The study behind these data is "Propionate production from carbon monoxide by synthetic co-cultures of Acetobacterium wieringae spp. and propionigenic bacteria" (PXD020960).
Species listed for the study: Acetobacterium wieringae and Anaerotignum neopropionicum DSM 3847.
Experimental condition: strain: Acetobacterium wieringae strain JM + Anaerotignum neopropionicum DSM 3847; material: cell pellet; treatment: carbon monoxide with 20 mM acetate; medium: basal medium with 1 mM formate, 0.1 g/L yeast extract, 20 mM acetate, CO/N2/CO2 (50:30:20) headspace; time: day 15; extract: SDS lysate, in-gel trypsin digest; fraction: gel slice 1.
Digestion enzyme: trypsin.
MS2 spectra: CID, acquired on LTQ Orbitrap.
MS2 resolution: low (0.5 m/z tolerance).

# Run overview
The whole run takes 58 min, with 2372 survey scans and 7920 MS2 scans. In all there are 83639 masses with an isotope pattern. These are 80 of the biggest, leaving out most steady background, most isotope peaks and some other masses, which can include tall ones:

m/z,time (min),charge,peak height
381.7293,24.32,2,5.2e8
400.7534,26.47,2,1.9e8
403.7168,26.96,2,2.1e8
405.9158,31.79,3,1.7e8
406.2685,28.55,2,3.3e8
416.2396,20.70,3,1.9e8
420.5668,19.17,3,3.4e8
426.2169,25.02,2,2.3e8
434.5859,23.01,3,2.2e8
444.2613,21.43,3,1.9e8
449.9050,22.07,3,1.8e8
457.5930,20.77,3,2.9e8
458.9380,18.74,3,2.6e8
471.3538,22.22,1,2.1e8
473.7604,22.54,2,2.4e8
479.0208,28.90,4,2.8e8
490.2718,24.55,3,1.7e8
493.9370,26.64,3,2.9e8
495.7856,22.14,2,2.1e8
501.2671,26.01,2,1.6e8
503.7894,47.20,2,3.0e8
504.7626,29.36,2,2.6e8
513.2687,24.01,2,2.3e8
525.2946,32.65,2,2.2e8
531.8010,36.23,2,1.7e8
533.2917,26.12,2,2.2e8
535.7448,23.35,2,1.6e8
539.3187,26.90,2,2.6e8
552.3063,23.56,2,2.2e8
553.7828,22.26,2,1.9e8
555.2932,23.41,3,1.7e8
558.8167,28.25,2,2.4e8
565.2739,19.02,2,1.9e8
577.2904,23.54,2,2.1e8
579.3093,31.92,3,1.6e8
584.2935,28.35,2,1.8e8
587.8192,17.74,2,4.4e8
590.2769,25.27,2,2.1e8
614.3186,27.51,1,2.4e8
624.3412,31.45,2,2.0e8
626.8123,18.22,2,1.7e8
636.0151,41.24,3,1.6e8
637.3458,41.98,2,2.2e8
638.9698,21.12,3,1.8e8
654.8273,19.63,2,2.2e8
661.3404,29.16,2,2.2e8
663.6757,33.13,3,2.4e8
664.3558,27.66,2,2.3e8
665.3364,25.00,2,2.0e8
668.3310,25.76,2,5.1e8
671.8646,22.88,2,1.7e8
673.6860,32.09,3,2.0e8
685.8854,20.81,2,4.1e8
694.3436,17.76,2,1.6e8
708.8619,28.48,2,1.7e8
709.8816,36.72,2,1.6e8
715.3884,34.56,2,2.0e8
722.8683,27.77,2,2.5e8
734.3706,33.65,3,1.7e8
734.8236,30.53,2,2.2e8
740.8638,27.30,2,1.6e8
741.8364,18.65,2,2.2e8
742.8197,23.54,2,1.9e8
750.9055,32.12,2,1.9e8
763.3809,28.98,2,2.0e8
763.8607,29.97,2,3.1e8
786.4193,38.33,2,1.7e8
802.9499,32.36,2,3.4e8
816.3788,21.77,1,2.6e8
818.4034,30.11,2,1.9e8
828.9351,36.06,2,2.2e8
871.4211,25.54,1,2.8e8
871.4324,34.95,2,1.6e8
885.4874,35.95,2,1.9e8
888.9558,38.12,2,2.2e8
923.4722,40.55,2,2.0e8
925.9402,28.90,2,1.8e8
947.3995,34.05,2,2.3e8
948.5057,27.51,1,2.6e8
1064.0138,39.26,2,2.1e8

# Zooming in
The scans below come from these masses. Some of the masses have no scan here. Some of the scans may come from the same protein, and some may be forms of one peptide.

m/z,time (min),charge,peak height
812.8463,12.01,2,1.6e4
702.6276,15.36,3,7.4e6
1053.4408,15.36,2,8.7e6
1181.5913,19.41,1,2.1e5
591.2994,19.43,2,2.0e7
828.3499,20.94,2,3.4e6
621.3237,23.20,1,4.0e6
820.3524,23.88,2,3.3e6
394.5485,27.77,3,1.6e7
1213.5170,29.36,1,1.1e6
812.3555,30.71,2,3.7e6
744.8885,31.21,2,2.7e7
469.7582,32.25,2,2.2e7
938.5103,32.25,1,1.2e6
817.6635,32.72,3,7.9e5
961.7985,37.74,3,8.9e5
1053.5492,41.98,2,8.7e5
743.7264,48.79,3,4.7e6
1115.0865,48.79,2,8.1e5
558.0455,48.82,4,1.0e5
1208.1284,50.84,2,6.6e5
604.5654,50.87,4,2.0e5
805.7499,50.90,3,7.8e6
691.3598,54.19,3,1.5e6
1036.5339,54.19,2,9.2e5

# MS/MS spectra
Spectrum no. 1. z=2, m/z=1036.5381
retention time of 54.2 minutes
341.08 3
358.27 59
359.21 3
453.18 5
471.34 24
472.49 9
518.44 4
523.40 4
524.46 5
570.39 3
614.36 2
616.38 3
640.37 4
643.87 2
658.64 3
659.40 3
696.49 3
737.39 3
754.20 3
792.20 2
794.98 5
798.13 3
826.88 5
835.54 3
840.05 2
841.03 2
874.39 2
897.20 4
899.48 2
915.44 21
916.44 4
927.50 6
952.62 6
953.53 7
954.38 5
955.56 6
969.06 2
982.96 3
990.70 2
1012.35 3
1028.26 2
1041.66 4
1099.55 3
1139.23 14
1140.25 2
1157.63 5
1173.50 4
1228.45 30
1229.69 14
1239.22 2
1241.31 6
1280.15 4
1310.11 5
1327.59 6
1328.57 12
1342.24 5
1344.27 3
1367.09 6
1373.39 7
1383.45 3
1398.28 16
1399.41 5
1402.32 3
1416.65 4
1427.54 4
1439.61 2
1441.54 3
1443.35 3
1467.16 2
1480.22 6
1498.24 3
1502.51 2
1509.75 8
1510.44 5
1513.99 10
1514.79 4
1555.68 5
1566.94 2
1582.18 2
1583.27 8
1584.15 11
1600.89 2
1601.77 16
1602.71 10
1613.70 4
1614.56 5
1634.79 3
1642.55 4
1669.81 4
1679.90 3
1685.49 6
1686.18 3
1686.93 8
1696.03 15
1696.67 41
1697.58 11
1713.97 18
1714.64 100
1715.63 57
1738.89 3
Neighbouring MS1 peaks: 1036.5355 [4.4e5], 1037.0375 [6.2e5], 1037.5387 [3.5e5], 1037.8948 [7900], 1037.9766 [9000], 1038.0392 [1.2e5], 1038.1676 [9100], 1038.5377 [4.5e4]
Call: WSIATDAVEALTDEVIPNK (confident, 99%)
Source protein: Cellulosome-anchoring protein (ancA_4, A0A136WF80, Anaerotignum neopropionicum)
Interpreted peaks: [(358.27, "y3"), (471.34, "y4"), (570.39, "y5"), (915.44, "y8"), (1099.55, "y10"), (1228.45, "y11"), (1327.59, "y12"), (1513.99, "y14"), (1157.63, "b11"), (1601.77, "b15"), (1714.64, "b16"), (341.08, "y3-NH3"), (453.18, "y4-H2O"), (955.56, "b9-H2O"), (1696.67, "b16-H2O"), (1686.93, "a16"), (472.49, "y4 13C"), (916.44, "y8 13C"), (1514.79, "y14 13C"), (1602.71, "b15 13C"), (1697.58, "b16-H2O 13C"), (1715.63, "b16 13C")]

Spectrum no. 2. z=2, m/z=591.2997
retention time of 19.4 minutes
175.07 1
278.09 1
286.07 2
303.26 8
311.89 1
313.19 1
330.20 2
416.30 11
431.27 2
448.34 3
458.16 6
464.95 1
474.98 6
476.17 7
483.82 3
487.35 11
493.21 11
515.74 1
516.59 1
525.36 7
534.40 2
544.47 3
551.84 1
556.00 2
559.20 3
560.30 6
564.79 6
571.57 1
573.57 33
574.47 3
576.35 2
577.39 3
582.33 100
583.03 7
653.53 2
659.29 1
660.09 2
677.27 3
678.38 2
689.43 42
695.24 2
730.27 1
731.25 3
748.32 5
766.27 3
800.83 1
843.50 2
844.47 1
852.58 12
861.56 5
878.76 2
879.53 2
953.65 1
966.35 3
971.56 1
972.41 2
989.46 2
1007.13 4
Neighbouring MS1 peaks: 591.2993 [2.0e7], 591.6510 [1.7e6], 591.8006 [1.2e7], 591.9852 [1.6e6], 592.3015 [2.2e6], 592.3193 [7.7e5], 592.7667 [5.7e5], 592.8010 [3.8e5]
Call: GGTNYTTALQR (confident, 99%)
Source protein: Cellulosome-anchoring protein (ancA_4, A0A136WF80, Anaerotignum neopropionicum)
Interpreted peaks: [(303.26, "y2"), (416.30, "y3"), (487.35, "y4"), (689.43, "y6"), (852.58, "y7"), (483.82, "y8++"), (493.21, "b5"), (766.27, "b8"), (879.53, "b9"), (525.36, "y9-H2O++"), (476.17, "b5-NH3"), (577.39, "b6-NH3"), (677.27, "b7-H2O"), (748.32, "b8-H2O"), (861.56, "b9-H2O"), (582.33, "parent-H2O++")]

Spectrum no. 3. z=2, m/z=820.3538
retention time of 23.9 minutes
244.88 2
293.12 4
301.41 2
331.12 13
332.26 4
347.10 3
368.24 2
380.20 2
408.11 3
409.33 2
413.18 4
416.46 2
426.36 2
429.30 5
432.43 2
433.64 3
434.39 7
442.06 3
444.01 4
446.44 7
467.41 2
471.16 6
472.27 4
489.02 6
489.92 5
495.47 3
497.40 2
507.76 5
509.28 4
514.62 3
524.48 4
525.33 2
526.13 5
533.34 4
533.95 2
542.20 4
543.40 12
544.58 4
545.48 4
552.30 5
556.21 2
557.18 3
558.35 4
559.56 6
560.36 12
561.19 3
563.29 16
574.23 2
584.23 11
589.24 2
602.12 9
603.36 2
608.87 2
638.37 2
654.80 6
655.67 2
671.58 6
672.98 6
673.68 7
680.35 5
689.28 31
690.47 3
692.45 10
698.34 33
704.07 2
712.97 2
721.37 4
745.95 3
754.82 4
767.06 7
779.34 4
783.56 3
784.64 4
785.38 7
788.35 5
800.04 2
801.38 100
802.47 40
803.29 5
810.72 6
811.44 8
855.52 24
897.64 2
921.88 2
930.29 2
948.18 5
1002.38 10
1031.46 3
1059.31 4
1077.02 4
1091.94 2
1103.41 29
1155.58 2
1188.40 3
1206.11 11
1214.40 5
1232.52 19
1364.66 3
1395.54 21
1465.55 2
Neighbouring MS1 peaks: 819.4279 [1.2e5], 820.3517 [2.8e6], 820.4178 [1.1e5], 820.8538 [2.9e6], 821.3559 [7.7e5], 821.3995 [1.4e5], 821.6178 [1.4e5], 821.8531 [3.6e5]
Call: MLYETM[Oxidation]YEESATR (confident, 99%)
Source protein: Cellulosome-anchoring protein (ancA_4, A0A136WF80, Anaerotignum neopropionicum)
Interpreted peaks: [(434.39, "y4"), (563.29, "y5"), (692.45, "y6"), (855.52, "y7"), (1002.38, "y8"), (1103.41, "y9"), (1232.52, "y10"), (1395.54, "y11"), (698.34, "y11++"), (408.11, "b3"), (638.37, "b5"), (785.38, "b6"), (1364.66, "b11"), (1465.55, "b12"), (543.40, "y9-H2O++"), (689.28, "y11-H2O++"), (930.29, "b7-H2O"), (1188.40, "b9-H2O"), (380.20, "a3"), (509.28, "a4"), (811.44, "parent-H2O++")]

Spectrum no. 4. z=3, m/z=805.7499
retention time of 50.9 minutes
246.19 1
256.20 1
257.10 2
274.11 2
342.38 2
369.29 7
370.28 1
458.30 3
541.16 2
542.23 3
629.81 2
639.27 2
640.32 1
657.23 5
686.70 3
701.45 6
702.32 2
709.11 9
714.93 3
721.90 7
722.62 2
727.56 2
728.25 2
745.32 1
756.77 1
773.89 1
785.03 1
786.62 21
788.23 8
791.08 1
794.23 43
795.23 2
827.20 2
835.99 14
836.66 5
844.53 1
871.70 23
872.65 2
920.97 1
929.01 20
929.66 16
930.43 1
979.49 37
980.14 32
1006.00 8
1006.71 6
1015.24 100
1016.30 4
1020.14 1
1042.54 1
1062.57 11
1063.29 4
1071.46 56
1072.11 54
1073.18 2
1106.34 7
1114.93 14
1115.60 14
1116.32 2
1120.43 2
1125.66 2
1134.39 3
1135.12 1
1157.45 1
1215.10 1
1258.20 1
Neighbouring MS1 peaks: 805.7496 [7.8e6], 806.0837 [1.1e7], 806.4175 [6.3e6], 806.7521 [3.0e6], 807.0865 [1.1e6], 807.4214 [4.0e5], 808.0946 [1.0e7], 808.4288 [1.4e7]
Call: WSIATDAVEALTDEVIPNKNTK (confident, 99%)
Source protein: Cellulosome-anchoring protein (ancA_4, A0A136WF80, Anaerotignum neopropionicum)
Interpreted peaks: [(701.45, "y6"), (686.70, "y12++"), (721.90, "y13++"), (786.62, "y14++"), (835.99, "y15++"), (871.70, "y16++"), (929.01, "y17++"), (979.49, "y18++"), (1015.24, "y19++"), (1071.46, "y20++"), (714.93, "y20+++"), (1114.93, "y21++"), (458.30, "b4"), (1006.00, "y19-H2O++"), (1062.57, "y20-H2O++"), (369.29, "b3-H2O"), (709.11, "y20-H2O+++ or y20-NH3+++"), (370.28, "b3-H2O 13C"), (702.32, "y6 13C")]

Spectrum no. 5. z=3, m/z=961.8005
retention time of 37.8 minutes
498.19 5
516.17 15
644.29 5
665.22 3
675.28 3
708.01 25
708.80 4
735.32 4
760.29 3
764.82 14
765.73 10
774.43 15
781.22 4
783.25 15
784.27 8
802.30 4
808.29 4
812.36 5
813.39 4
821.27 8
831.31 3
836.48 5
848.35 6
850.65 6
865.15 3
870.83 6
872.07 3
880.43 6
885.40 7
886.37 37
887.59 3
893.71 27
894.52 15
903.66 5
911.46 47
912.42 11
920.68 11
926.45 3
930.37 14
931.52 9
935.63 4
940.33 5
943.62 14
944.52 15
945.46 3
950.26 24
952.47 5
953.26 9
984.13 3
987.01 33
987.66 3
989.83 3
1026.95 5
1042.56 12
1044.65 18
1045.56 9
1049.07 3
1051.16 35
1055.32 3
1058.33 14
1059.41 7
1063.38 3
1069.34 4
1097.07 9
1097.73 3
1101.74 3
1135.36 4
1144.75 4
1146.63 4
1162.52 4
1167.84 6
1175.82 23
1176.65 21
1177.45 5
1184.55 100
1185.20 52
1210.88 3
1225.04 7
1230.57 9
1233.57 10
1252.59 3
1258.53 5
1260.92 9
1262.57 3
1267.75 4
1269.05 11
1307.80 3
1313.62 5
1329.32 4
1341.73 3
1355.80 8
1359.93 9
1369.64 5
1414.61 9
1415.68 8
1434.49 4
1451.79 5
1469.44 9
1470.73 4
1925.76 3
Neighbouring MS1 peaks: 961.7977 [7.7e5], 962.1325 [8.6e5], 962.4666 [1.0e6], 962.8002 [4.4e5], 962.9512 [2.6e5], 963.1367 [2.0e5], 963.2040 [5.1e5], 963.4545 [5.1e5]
Call: LTDGEPGLQGESGNNPSWNGVNEIASLK (fairly confident, 90%)
Source protein: Cellulosome-anchoring protein (ancA_4, A0A136WF80, Anaerotignum neopropionicum)
Interpreted peaks: [(774.43, "y7"), (930.37, "y9"), (1044.65, "y10"), (1230.57, "y11"), (1414.61, "y13"), (708.01, "y13++"), (764.82, "y14++"), (850.65, "y16++"), (893.71, "y17++"), (987.01, "y19++"), (1051.16, "y20++"), (516.17, "b5"), (783.25, "b8"), (911.46, "b9"), (735.32, "b15++"), (920.68, "b18++"), (1233.57, "b24++"), (498.19, "b5-H2O"), (1184.55, "b12 or y23++"), (784.27, "b8 13C"), (912.42, "b9 13C"), (931.52, "y9 13C"), (1045.56, "y10 13C"), (1415.68, "y13 13C")]

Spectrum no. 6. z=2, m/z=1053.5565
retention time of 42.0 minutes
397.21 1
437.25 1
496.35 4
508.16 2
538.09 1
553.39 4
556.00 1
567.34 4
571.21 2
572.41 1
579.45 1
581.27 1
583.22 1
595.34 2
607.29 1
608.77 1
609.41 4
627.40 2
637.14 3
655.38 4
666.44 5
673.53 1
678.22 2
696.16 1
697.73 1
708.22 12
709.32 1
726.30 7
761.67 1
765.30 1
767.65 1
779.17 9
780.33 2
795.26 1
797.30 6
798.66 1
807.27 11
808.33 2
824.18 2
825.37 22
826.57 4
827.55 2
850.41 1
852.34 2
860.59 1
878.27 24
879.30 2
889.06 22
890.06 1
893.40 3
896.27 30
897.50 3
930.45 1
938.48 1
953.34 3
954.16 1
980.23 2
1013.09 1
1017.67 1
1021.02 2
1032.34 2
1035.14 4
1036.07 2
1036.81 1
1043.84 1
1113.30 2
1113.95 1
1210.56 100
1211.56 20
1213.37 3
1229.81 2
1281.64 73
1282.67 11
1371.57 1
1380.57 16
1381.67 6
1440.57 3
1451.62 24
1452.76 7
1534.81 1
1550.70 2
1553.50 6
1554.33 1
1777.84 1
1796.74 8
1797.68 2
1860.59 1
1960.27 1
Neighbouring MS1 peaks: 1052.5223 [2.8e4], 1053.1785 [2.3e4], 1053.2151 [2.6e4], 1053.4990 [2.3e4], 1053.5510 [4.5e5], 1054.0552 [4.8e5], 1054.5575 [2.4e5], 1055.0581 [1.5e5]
Call: VTEPEVAVAPGYQVIGWYK (confident, 99%)
Source protein: Cellulosome-anchoring protein (ancA_4, A0A136WF80, Anaerotignum neopropionicum)
Interpreted peaks: [(496.35, "y3"), (553.39, "y4"), (666.44, "y5"), (893.40, "y7"), (1210.56, "y10"), (1281.64, "y11"), (1380.57, "y12"), (1451.62, "y13"), (1550.70, "y14"), (889.06, "y16++"), (953.34, "y17++"), (655.38, "b6"), (726.30, "b7"), (825.37, "b8"), (896.27, "b9"), (1213.37, "b12"), (1440.57, "b14"), (1796.74, "b17"), (637.14, "b6-H2O"), (708.22, "b7-H2O"), (807.27, "b8-H2O"), (878.27, "b9-H2O"), (797.30, "a8"), (709.32, "b7-H2O 13C"), (808.33, "b8-H2O 13C"), (826.57, "b8 13C"), (879.30, "b9-H2O 13C"), (1211.56, "y10 13C"), (1282.67, "y11 13C"), (1381.67, "y12 13C"), (1452.76, "y13 13C"), (1797.68, "b17 13C")]

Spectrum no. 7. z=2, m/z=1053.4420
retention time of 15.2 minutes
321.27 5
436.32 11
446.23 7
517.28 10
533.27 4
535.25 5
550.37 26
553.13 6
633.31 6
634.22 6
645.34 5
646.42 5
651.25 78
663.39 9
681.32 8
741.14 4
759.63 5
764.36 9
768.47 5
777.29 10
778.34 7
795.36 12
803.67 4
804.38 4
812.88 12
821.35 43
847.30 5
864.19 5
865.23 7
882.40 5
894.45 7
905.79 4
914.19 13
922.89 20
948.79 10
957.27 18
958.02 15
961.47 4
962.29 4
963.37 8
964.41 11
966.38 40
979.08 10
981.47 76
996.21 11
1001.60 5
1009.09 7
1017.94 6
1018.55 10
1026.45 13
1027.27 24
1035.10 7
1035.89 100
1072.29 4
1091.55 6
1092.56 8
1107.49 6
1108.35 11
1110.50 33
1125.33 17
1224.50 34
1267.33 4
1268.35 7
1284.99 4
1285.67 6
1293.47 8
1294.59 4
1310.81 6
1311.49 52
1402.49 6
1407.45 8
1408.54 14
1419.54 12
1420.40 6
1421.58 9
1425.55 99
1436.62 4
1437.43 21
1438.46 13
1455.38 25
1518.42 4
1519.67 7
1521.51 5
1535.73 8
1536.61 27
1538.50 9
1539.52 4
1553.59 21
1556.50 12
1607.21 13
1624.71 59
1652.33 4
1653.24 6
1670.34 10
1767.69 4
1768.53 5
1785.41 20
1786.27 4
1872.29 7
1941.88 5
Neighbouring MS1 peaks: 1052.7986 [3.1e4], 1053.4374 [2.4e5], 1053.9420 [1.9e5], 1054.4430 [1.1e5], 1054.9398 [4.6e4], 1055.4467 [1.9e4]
Call: SSSGYAQNSNEC[Carbamidomethyl]GLTNDSSK (confident, 99%)
Source protein: Cellulosome-anchoring protein (ancA_4, A0A136WF80, Anaerotignum neopropionicum)
Interpreted peaks: [(321.27, "y3"), (436.32, "y4"), (550.37, "y5"), (651.25, "y6"), (764.36, "y7"), (821.35, "y8"), (981.47, "y9"), (1110.50, "y10"), (1224.50, "y11"), (1311.49, "y12"), (1425.55, "y13"), (1553.59, "y14"), (1624.71, "y15"), (812.88, "y15++"), (894.45, "y16++"), (922.89, "y17++"), (966.38, "y18++"), (553.13, "b6"), (681.32, "b7"), (795.36, "b8"), (882.40, "b9"), (996.21, "b10"), (1125.33, "b11"), (1455.38, "b14"), (1556.50, "b15"), (1785.41, "b17"), (533.27, "y5-NH3"), (633.31, "y6-H2O"), (963.37, "y9-H2O"), (964.41, "y9-NH3"), (1092.56, "y10-H2O"), (1293.47, "y12-H2O"), (1407.45, "y13-H2O"), (1408.54, "y13-NH3"), (1535.73, "y14-H2O"), (1536.61, "y14-NH3"), (535.25, "b6-H2O"), (663.39, "b7-H2O"), (864.19, "b9-H2O"), (865.23, "b9-NH3"), (1107.49, "b11-H2O"), (1108.35, "b11-NH3"), (1267.33, "b12-H2O"), (1268.35, "b12-NH3"), (1437.43, "b14-H2O"), (1538.50, "b15-H2O"), (1767.69, "b17-H2O"), (1768.53, "b17-NH3"), (1941.88, "b19-H2O"), (777.29, "b8-H2O or y14++"), (1438.46, "b14-H2O 13C"), (1786.27, "b17 13C")]

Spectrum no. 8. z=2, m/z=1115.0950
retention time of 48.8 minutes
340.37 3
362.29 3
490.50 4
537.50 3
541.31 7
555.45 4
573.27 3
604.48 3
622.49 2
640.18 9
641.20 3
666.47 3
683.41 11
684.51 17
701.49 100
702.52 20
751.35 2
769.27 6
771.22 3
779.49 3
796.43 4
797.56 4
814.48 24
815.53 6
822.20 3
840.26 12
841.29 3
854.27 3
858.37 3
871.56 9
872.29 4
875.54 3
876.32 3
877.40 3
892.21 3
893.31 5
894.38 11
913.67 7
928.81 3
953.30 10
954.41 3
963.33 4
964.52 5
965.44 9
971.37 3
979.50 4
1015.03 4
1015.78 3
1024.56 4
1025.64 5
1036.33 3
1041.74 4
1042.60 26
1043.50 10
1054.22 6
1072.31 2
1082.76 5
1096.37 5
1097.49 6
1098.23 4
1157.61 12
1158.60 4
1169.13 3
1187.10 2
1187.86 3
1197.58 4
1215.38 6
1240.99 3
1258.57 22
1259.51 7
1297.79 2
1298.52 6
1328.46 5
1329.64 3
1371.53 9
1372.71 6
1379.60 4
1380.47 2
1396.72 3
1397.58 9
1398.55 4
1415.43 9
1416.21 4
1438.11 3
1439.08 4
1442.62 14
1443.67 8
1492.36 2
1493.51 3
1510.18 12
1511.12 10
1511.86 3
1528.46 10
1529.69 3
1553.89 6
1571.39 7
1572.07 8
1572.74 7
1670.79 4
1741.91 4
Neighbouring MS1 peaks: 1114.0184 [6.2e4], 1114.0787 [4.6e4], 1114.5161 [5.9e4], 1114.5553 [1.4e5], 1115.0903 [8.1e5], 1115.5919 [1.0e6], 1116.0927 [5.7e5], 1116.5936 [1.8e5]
Call: SIATDAVEALTDEVIPNKNTK (fairly confident, 90%)
Source protein: Cellulosome-anchoring protein (ancA_4, A0A136WF80, Anaerotignum neopropionicum)
Interpreted peaks: [(362.29, "y3"), (604.48, "y5"), (701.49, "y6"), (814.48, "y7"), (913.67, "y8"), (1042.60, "y9"), (1157.61, "y10"), (1258.57, "y11"), (1371.53, "y12"), (1442.62, "y13"), (1572.07, "y14"), (1670.79, "y15"), (1741.91, "y16"), (871.56, "y16++"), (858.37, "b9"), (971.37, "b10"), (1415.43, "b14"), (683.41, "y6-H2O"), (796.43, "y7-H2O"), (1024.56, "y9-H2O"), (1553.89, "y14-H2O"), (541.31, "b6-H2O"), (640.18, "b7-H2O"), (769.27, "b8-H2O"), (840.26, "b9-H2O"), (953.30, "b10-H2O"), (1298.52, "b13-H2O"), (1397.58, "b14-H2O"), (641.20, "b7-H2O 13C"), (702.52, "y6 13C"), (815.53, "y7 13C"), (841.29, "b9-H2O 13C"), (954.41, "b10-H2O 13C"), (1043.50, "y9 13C"), (1158.60, "y10 13C"), (1259.51, "y11 13C"), (1372.71, "y12 13C"), (1398.55, "b14-H2O 13C"), (1443.67, "y13 13C")]

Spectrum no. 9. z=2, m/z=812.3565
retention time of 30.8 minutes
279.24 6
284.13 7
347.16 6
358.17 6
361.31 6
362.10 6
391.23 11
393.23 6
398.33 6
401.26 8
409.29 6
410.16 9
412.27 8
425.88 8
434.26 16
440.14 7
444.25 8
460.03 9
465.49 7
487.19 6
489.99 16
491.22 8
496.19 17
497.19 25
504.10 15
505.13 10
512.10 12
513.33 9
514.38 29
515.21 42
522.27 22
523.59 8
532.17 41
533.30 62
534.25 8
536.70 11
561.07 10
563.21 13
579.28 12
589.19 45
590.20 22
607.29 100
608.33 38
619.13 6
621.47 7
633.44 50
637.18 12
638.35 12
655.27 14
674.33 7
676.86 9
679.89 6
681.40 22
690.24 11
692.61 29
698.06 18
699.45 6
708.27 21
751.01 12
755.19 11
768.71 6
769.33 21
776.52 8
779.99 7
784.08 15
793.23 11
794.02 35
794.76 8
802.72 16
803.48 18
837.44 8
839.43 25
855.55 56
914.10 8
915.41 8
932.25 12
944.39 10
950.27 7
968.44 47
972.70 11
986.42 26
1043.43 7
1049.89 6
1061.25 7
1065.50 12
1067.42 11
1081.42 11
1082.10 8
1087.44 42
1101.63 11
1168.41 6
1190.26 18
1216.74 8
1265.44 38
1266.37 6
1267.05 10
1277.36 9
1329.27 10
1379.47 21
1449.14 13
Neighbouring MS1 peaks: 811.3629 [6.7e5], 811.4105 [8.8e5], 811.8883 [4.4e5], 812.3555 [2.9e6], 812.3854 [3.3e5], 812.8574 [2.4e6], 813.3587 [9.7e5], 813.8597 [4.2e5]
Compared with scan 3, this peptide measures about 15.99 Da lighter. The peaks in common include scan 3's b5, y4, y5 and y7. Shifted by that mass: that scan's b6 to 769.33, y8 to 986.42, y9 to 1087.44, y10 to 1216.74, y11 to 1379.47.
Call: MLYETMYEESATR (confident, 99%)
Source protein: Cellulosome-anchoring protein (ancA_4, A0A136WF80, Anaerotignum neopropionicum)
Interpreted peaks: [(347.16, "y3"), (434.26, "y4"), (563.21, "y5"), (855.55, "y7"), (986.42, "y8"), (1087.44, "y9"), (1216.74, "y10"), (1379.47, "y11"), (638.35, "b5"), (769.33, "b6"), (932.25, "b7"), (1061.25, "b8"), (1277.36, "b10"), (674.33, "y6-H2O"), (837.44, "y7-H2O"), (1043.43, "b8-H2O"), (803.48, "parent-H2O++")]

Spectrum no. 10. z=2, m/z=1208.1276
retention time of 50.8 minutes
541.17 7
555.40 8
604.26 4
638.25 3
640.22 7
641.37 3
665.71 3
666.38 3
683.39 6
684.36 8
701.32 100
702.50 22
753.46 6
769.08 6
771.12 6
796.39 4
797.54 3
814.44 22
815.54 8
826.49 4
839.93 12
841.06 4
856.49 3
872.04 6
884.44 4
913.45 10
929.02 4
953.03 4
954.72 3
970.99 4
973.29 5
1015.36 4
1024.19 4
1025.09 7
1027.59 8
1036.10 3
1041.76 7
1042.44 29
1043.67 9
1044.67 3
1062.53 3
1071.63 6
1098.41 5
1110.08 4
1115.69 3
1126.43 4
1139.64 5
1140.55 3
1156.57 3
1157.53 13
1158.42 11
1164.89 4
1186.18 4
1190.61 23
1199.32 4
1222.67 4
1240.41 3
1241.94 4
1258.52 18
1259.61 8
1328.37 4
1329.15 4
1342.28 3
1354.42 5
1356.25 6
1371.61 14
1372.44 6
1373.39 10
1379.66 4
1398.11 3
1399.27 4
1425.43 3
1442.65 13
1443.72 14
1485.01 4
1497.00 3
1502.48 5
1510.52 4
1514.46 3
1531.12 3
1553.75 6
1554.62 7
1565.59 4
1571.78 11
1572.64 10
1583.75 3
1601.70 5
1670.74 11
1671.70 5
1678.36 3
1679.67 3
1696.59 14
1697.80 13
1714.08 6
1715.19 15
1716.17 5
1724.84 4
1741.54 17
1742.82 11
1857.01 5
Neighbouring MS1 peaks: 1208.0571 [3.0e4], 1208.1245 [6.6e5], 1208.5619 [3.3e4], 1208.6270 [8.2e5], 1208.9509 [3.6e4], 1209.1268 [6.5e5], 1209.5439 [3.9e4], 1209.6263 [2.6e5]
Against scan 8, the neutral mass is about 186.07 Da heavier. The peaks in common include scan 8's y6, y7, y8, y9, y12, y13, y14 and y15. Shifted by that mass: that scan's b14 to 1601.70 (b15 here).
Call: WSIATDAVEALTDEVIPNKNTK (confident, 98%)
Source protein: Cellulosome-anchoring protein (ancA_4, A0A136WF80, Anaerotignum neopropionicum)
Interpreted peaks: [(604.26, "y5"), (701.32, "y6"), (814.44, "y7"), (913.45, "y8"), (1042.44, "y9"), (1371.61, "y12"), (1442.65, "y13"), (1571.78, "y14"), (1670.74, "y15"), (973.29, "b9"), (1601.70, "b15"), (684.36, "y6-NH3"), (796.39, "y7-H2O"), (1553.75, "y14-H2O"), (1724.84, "y16-NH3"), (541.17, "b5-H2O"), (1583.75, "b15-H2O"), (1696.59, "b16-H2O"), (1157.53, "y10 or b11"), (1258.52, "y11 or b12"), (702.50, "y6 13C"), (815.54, "y7 13C"), (1372.44, "y12 13C"), (1443.72, "y13 13C"), (1572.64, "y14 13C"), (1671.70, "y15 13C")]

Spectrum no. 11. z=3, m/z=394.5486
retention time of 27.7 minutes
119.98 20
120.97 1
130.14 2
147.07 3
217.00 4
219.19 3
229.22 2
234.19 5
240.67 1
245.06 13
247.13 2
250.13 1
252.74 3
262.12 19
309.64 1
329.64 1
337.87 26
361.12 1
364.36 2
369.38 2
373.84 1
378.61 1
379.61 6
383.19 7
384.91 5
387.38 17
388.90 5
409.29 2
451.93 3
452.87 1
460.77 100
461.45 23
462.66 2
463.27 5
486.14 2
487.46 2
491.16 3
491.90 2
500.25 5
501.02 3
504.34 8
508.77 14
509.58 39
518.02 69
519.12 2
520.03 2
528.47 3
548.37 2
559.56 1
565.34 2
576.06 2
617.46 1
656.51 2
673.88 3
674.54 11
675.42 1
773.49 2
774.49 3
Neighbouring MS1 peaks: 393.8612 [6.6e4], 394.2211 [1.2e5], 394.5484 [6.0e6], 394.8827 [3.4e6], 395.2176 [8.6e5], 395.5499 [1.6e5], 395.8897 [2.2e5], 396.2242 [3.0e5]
Call: FNFVGLNKDK (confident, 99%)
Source protein: Cellulosome-anchoring protein (ancA_4, A0A136WF80, Anaerotignum neopropionicum)
Interpreted peaks: [(147.07, "y1"), (504.34, "y4"), (674.54, "y6"), (337.87, "y6++"), (773.49, "y7"), (387.38, "y7++"), (518.02, "y9++"), (409.29, "b3"), (565.34, "b5"), (130.14, "y1-NH3"), (508.77, "y9-H2O++"), (491.16, "b4-NH3"), (774.49, "b7-H2O"), (234.19, "a2"), (245.06, "b2-NH3 or y2-NH3"), (262.12, "y2 or b2"), (460.77, "y8++ or b8++"), (119.98, "F immonium"), (675.42, "y6 13C")]

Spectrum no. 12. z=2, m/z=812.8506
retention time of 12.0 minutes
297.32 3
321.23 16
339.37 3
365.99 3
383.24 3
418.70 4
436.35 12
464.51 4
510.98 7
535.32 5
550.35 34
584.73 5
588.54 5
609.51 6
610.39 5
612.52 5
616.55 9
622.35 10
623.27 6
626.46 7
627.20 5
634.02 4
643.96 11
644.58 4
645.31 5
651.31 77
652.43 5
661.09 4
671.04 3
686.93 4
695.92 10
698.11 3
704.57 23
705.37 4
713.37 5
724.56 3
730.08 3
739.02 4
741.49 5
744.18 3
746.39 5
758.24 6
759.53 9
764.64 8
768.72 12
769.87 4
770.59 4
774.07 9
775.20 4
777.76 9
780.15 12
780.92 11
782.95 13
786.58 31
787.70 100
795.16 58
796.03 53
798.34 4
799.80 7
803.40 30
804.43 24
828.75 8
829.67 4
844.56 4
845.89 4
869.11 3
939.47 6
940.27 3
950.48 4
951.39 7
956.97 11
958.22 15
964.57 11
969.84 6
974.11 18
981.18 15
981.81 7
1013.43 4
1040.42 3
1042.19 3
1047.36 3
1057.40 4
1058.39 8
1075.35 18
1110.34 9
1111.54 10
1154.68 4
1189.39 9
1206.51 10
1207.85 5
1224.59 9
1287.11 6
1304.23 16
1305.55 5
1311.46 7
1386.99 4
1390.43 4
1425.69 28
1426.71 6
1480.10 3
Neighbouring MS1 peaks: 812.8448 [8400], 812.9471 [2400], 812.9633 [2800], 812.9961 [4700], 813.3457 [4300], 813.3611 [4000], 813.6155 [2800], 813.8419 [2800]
Compared with scan 7, this peptide measures about 481.18 Da lighter. Recurring here: scan 7's y4, y5, y6, y7, y10, y11, y12 and y13. Shifted by that mass: scan 7's b15 to 1075.35 (b10 here).
Call: AQNSNEC[Carbamidomethyl]GLTNDSSK (confident, 99%)
Source protein: Cellulosome-anchoring protein (ancA_4, A0A136WF80, Anaerotignum neopropionicum)
Interpreted peaks: [(321.23, "y3"), (436.35, "y4"), (550.35, "y5"), (651.31, "y6"), (764.64, "y7"), (1110.34, "y10"), (1224.59, "y11"), (1311.46, "y12"), (1425.69, "y13"), (777.76, "y14++"), (1075.35, "b10"), (1189.39, "b11"), (746.39, "y7-H2O"), (1206.51, "y11-H2O"), (383.24, "b4-H2O"), (627.20, "b6-NH3"), (1057.40, "b10-H2O"), (1058.39, "b10-NH3"), (652.43, "y6 13C"), (1426.71, "y13 13C")]

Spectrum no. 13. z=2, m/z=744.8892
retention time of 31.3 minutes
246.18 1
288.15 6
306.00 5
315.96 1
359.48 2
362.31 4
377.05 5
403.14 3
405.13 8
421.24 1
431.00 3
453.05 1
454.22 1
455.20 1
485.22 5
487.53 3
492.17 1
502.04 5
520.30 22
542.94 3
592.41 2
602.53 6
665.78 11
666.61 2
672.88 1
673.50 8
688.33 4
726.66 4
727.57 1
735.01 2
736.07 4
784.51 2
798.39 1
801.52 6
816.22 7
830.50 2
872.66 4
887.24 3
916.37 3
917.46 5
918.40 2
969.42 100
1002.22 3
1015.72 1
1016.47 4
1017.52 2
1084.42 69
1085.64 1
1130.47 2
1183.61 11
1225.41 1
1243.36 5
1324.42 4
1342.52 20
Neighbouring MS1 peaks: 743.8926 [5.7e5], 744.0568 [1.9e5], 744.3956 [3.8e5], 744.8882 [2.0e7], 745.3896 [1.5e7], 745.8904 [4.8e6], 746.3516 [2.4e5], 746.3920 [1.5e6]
Call: ASFVDPAQADQLVK (confident, 99%)
Source protein: Cellulosome-anchoring protein (ancA_4, A0A136WF80, Anaerotignum neopropionicum)
Interpreted peaks: [(246.18, "y2"), (602.53, "y5"), (673.50, "y6"), (801.52, "y7"), (969.42, "y9"), (485.22, "y9++"), (1084.42, "y10"), (542.94, "y10++"), (1183.61, "y11"), (665.78, "y12++"), (306.00, "b3"), (405.13, "b4"), (520.30, "b5"), (688.33, "b7"), (816.22, "b8"), (887.24, "b9"), (1002.22, "b10"), (1130.47, "b11"), (1243.36, "b12"), (1342.52, "b13"), (288.15, "b3-H2O"), (502.04, "b5-H2O"), (377.05, "a4"), (736.07, "parent-H2O++")]

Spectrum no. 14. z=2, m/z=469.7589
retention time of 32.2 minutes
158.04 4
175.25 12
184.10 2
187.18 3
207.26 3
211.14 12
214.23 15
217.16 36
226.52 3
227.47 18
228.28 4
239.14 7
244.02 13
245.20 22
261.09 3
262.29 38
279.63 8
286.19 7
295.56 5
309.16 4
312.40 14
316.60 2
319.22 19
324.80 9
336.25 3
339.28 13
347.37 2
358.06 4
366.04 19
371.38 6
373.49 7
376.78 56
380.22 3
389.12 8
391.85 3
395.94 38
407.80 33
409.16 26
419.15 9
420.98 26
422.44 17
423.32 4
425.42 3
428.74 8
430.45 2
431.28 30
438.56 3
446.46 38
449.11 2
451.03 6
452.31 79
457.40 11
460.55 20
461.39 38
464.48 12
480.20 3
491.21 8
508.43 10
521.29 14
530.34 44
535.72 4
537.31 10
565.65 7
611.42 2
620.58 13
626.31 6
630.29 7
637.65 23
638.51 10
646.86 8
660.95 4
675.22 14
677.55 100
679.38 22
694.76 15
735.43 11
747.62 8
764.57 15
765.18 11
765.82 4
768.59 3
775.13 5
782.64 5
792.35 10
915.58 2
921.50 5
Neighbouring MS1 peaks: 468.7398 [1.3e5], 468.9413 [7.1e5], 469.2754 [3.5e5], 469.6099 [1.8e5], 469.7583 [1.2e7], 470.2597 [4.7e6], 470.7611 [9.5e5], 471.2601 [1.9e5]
Relative to scan 11, this peptide measures about 243.12 Da lighter. Shared peaks include that scan's b3. Shifted by that mass: scan 11's y4 to 261.09 (y2 here), y6 to 431.28 (y4 here), y7 to 530.34 (y5 here).
Call: FNFVGLNK (confident, 99%)
Source protein: Cellulosome-anchoring protein (ancA_4, A0A136WF80, Anaerotignum neopropionicum)
Interpreted peaks: [(261.09, "y2"), (431.28, "y4"), (530.34, "y5"), (677.55, "y6"), (339.28, "y6++"), (262.29, "b2"), (409.16, "b3"), (792.35, "b7"), (245.20, "b2-NH3"), (491.21, "b4-NH3"), (537.31, "a5")]

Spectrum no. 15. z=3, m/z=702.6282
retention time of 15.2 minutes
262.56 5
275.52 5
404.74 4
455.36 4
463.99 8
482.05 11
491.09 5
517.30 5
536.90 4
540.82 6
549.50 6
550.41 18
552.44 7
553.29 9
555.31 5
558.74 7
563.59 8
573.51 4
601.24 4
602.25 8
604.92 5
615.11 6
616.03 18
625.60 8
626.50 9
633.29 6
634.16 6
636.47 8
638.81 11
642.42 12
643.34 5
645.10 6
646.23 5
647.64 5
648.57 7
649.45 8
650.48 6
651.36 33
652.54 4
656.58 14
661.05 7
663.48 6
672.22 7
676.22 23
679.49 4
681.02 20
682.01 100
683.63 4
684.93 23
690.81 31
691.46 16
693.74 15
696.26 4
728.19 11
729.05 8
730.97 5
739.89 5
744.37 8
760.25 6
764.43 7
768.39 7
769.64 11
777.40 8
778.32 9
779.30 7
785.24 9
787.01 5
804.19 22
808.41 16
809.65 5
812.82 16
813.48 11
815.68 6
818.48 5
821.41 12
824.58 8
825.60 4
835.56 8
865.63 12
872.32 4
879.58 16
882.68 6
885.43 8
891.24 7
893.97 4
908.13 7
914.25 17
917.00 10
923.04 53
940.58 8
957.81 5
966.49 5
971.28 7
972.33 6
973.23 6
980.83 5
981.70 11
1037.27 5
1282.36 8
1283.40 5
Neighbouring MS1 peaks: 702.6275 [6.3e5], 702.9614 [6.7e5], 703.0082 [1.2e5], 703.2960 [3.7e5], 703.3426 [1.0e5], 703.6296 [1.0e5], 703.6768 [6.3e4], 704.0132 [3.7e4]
The same neutral mass as scan 7, in a different charge state and at about the same time. Shared peaks include that scan's y5, y6, y7, y8, y9, y15++, y17++ and y18++.
Call: SSSGYAQNSNEC[Carbamidomethyl]GLTNDSSK (confident, 99%)
Source protein: Cellulosome-anchoring protein (ancA_4, A0A136WF80, Anaerotignum neopropionicum)
Interpreted peaks: [(550.41, "y5"), (651.36, "y6"), (764.43, "y7"), (821.41, "y8"), (981.70, "y9"), (656.58, "y12++"), (812.82, "y15++"), (923.04, "y17++"), (966.49, "y18++"), (482.05, "b5"), (553.29, "b6"), (563.59, "b11++"), (728.19, "b14++"), (633.29, "y6-H2O"), (778.32, "b8-NH3"), (777.40, "y14++ or b8-H2O"), (652.54, "y6 13C")]

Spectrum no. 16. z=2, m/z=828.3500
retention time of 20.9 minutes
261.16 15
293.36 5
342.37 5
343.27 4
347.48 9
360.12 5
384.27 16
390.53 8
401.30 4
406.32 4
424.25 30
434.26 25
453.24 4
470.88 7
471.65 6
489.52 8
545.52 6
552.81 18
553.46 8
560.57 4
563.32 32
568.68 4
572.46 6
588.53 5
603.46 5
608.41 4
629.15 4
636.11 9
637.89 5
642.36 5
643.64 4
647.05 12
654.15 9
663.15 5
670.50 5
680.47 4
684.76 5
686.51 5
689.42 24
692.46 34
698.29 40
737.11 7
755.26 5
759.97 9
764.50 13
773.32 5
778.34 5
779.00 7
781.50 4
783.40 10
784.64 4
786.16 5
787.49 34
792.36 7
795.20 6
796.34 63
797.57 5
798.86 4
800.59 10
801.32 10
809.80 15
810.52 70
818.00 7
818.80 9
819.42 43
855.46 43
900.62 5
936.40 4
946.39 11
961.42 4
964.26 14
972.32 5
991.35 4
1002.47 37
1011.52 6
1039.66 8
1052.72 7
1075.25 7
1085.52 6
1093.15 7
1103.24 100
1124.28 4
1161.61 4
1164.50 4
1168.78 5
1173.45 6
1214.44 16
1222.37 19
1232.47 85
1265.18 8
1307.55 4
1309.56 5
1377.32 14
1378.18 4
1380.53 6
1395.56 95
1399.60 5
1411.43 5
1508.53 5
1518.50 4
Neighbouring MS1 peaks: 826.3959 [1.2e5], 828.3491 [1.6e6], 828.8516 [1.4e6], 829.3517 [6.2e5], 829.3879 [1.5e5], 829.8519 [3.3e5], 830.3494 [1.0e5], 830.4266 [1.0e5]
Against scan 3, the neutral mass is about 15.99 Da heavier. The peaks in common include scan 3's y4, y5, y6, y7, y8, y10, y11 and y11++. Shifted by that mass: scan 3's b3 to 424.25, b5 to 654.15, b6 to 801.32, b11 to 1380.53.
Call: M[Oxidation]LYETM[Oxidation]YEESATR (confident, 99%)
Source protein: Cellulosome-anchoring protein (ancA_4, A0A136WF80, Anaerotignum neopropionicum)
Interpreted peaks: [(434.26, "y4"), (563.32, "y5"), (692.46, "y6"), (855.46, "y7"), (1002.47, "y8"), (1232.47, "y10"), (1395.56, "y11"), (698.29, "y11++"), (261.16, "b2"), (424.25, "b3"), (654.15, "b5"), (801.32, "b6"), (964.26, "b7"), (1222.37, "b9"), (1309.56, "b10"), (1380.53, "b11"), (1085.52, "y9-H2O"), (1214.44, "y10-H2O"), (689.42, "y11-H2O++"), (406.32, "b3-H2O"), (783.40, "b6-H2O"), (946.39, "b7-H2O"), (773.32, "a6"), (936.40, "a7"), (819.42, "parent-H2O++")]

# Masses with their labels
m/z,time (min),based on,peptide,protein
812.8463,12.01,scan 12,AQNSNEC[Carbamidomethyl]GLTNDSSK,Cellulosome-anchoring protein (A0A136WF80)
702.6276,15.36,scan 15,SSSGYAQNSNEC[Carbamidomethyl]GLTNDSSK,Cellulosome-anchoring protein (A0A136WF80)
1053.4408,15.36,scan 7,SSSGYAQNSNEC[Carbamidomethyl]GLTNDSSK,Cellulosome-anchoring protein (A0A136WF80)
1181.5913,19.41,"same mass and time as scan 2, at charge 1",GGTNYTTALQR,Cellulosome-anchoring protein (A0A136WF80)
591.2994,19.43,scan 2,GGTNYTTALQR,Cellulosome-anchoring protein (A0A136WF80)
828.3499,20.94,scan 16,M[Oxidation]LYETM[Oxidation]YEESATR,Cellulosome-anchoring protein (A0A136WF80)
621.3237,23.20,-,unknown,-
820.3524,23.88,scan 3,MLYETM[Oxidation]YEESATR,Cellulosome-anchoring protein (A0A136WF80)
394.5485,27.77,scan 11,FNFVGLNKDK,Cellulosome-anchoring protein (A0A136WF80)
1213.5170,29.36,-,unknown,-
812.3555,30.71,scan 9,MLYETMYEESATR,Cellulosome-anchoring protein (A0A136WF80)
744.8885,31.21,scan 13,ASFVDPAQADQLVK,Cellulosome-anchoring protein (A0A136WF80)
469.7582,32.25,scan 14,FNFVGLNK,Cellulosome-anchoring protein (A0A136WF80)
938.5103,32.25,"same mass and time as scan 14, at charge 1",FNFVGLNK,Cellulosome-anchoring protein (A0A136WF80)
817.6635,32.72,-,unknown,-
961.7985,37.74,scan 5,LTDGEPGLQGESGNNPSWNGVNEIASLK,Cellulosome-anchoring protein (A0A136WF80)
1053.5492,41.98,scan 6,VTEPEVAVAPGYQVIGWYK,Cellulosome-anchoring protein (A0A136WF80)
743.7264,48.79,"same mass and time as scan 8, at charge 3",SIATDAVEALTDEVIPNKNTK,Cellulosome-anchoring protein (A0A136WF80)
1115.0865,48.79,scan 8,SIATDAVEALTDEVIPNKNTK,Cellulosome-anchoring protein (A0A136WF80)
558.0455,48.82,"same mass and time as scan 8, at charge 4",SIATDAVEALTDEVIPNKNTK,Cellulosome-anchoring protein (A0A136WF80)
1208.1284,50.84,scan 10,WSIATDAVEALTDEVIPNKNTK,Cellulosome-anchoring protein (A0A136WF80)
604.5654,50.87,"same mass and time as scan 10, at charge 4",WSIATDAVEALTDEVIPNKNTK,Cellulosome-anchoring protein (A0A136WF80)
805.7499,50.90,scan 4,WSIATDAVEALTDEVIPNKNTK,Cellulosome-anchoring protein (A0A136WF80)
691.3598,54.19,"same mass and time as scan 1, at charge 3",WSIATDAVEALTDEVIPNK,Cellulosome-anchoring protein (A0A136WF80)
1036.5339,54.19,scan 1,WSIATDAVEALTDEVIPNK,Cellulosome-anchoring protein (A0A136WF80)

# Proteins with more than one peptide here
- Scans 1, 2, 3, 4, 5, 6, 7, 8, 9, 10, 11, 12, 13, 14, 15 and 16: 12 peptides of Cellulosome-anchoring protein (ancA_4, A0A136WF80, Anaerotignum neopropionicum). These scans cover residues 143-177, 186-205, 216-226, 246-273, 444-467 and 472-490 of its 1817 residues.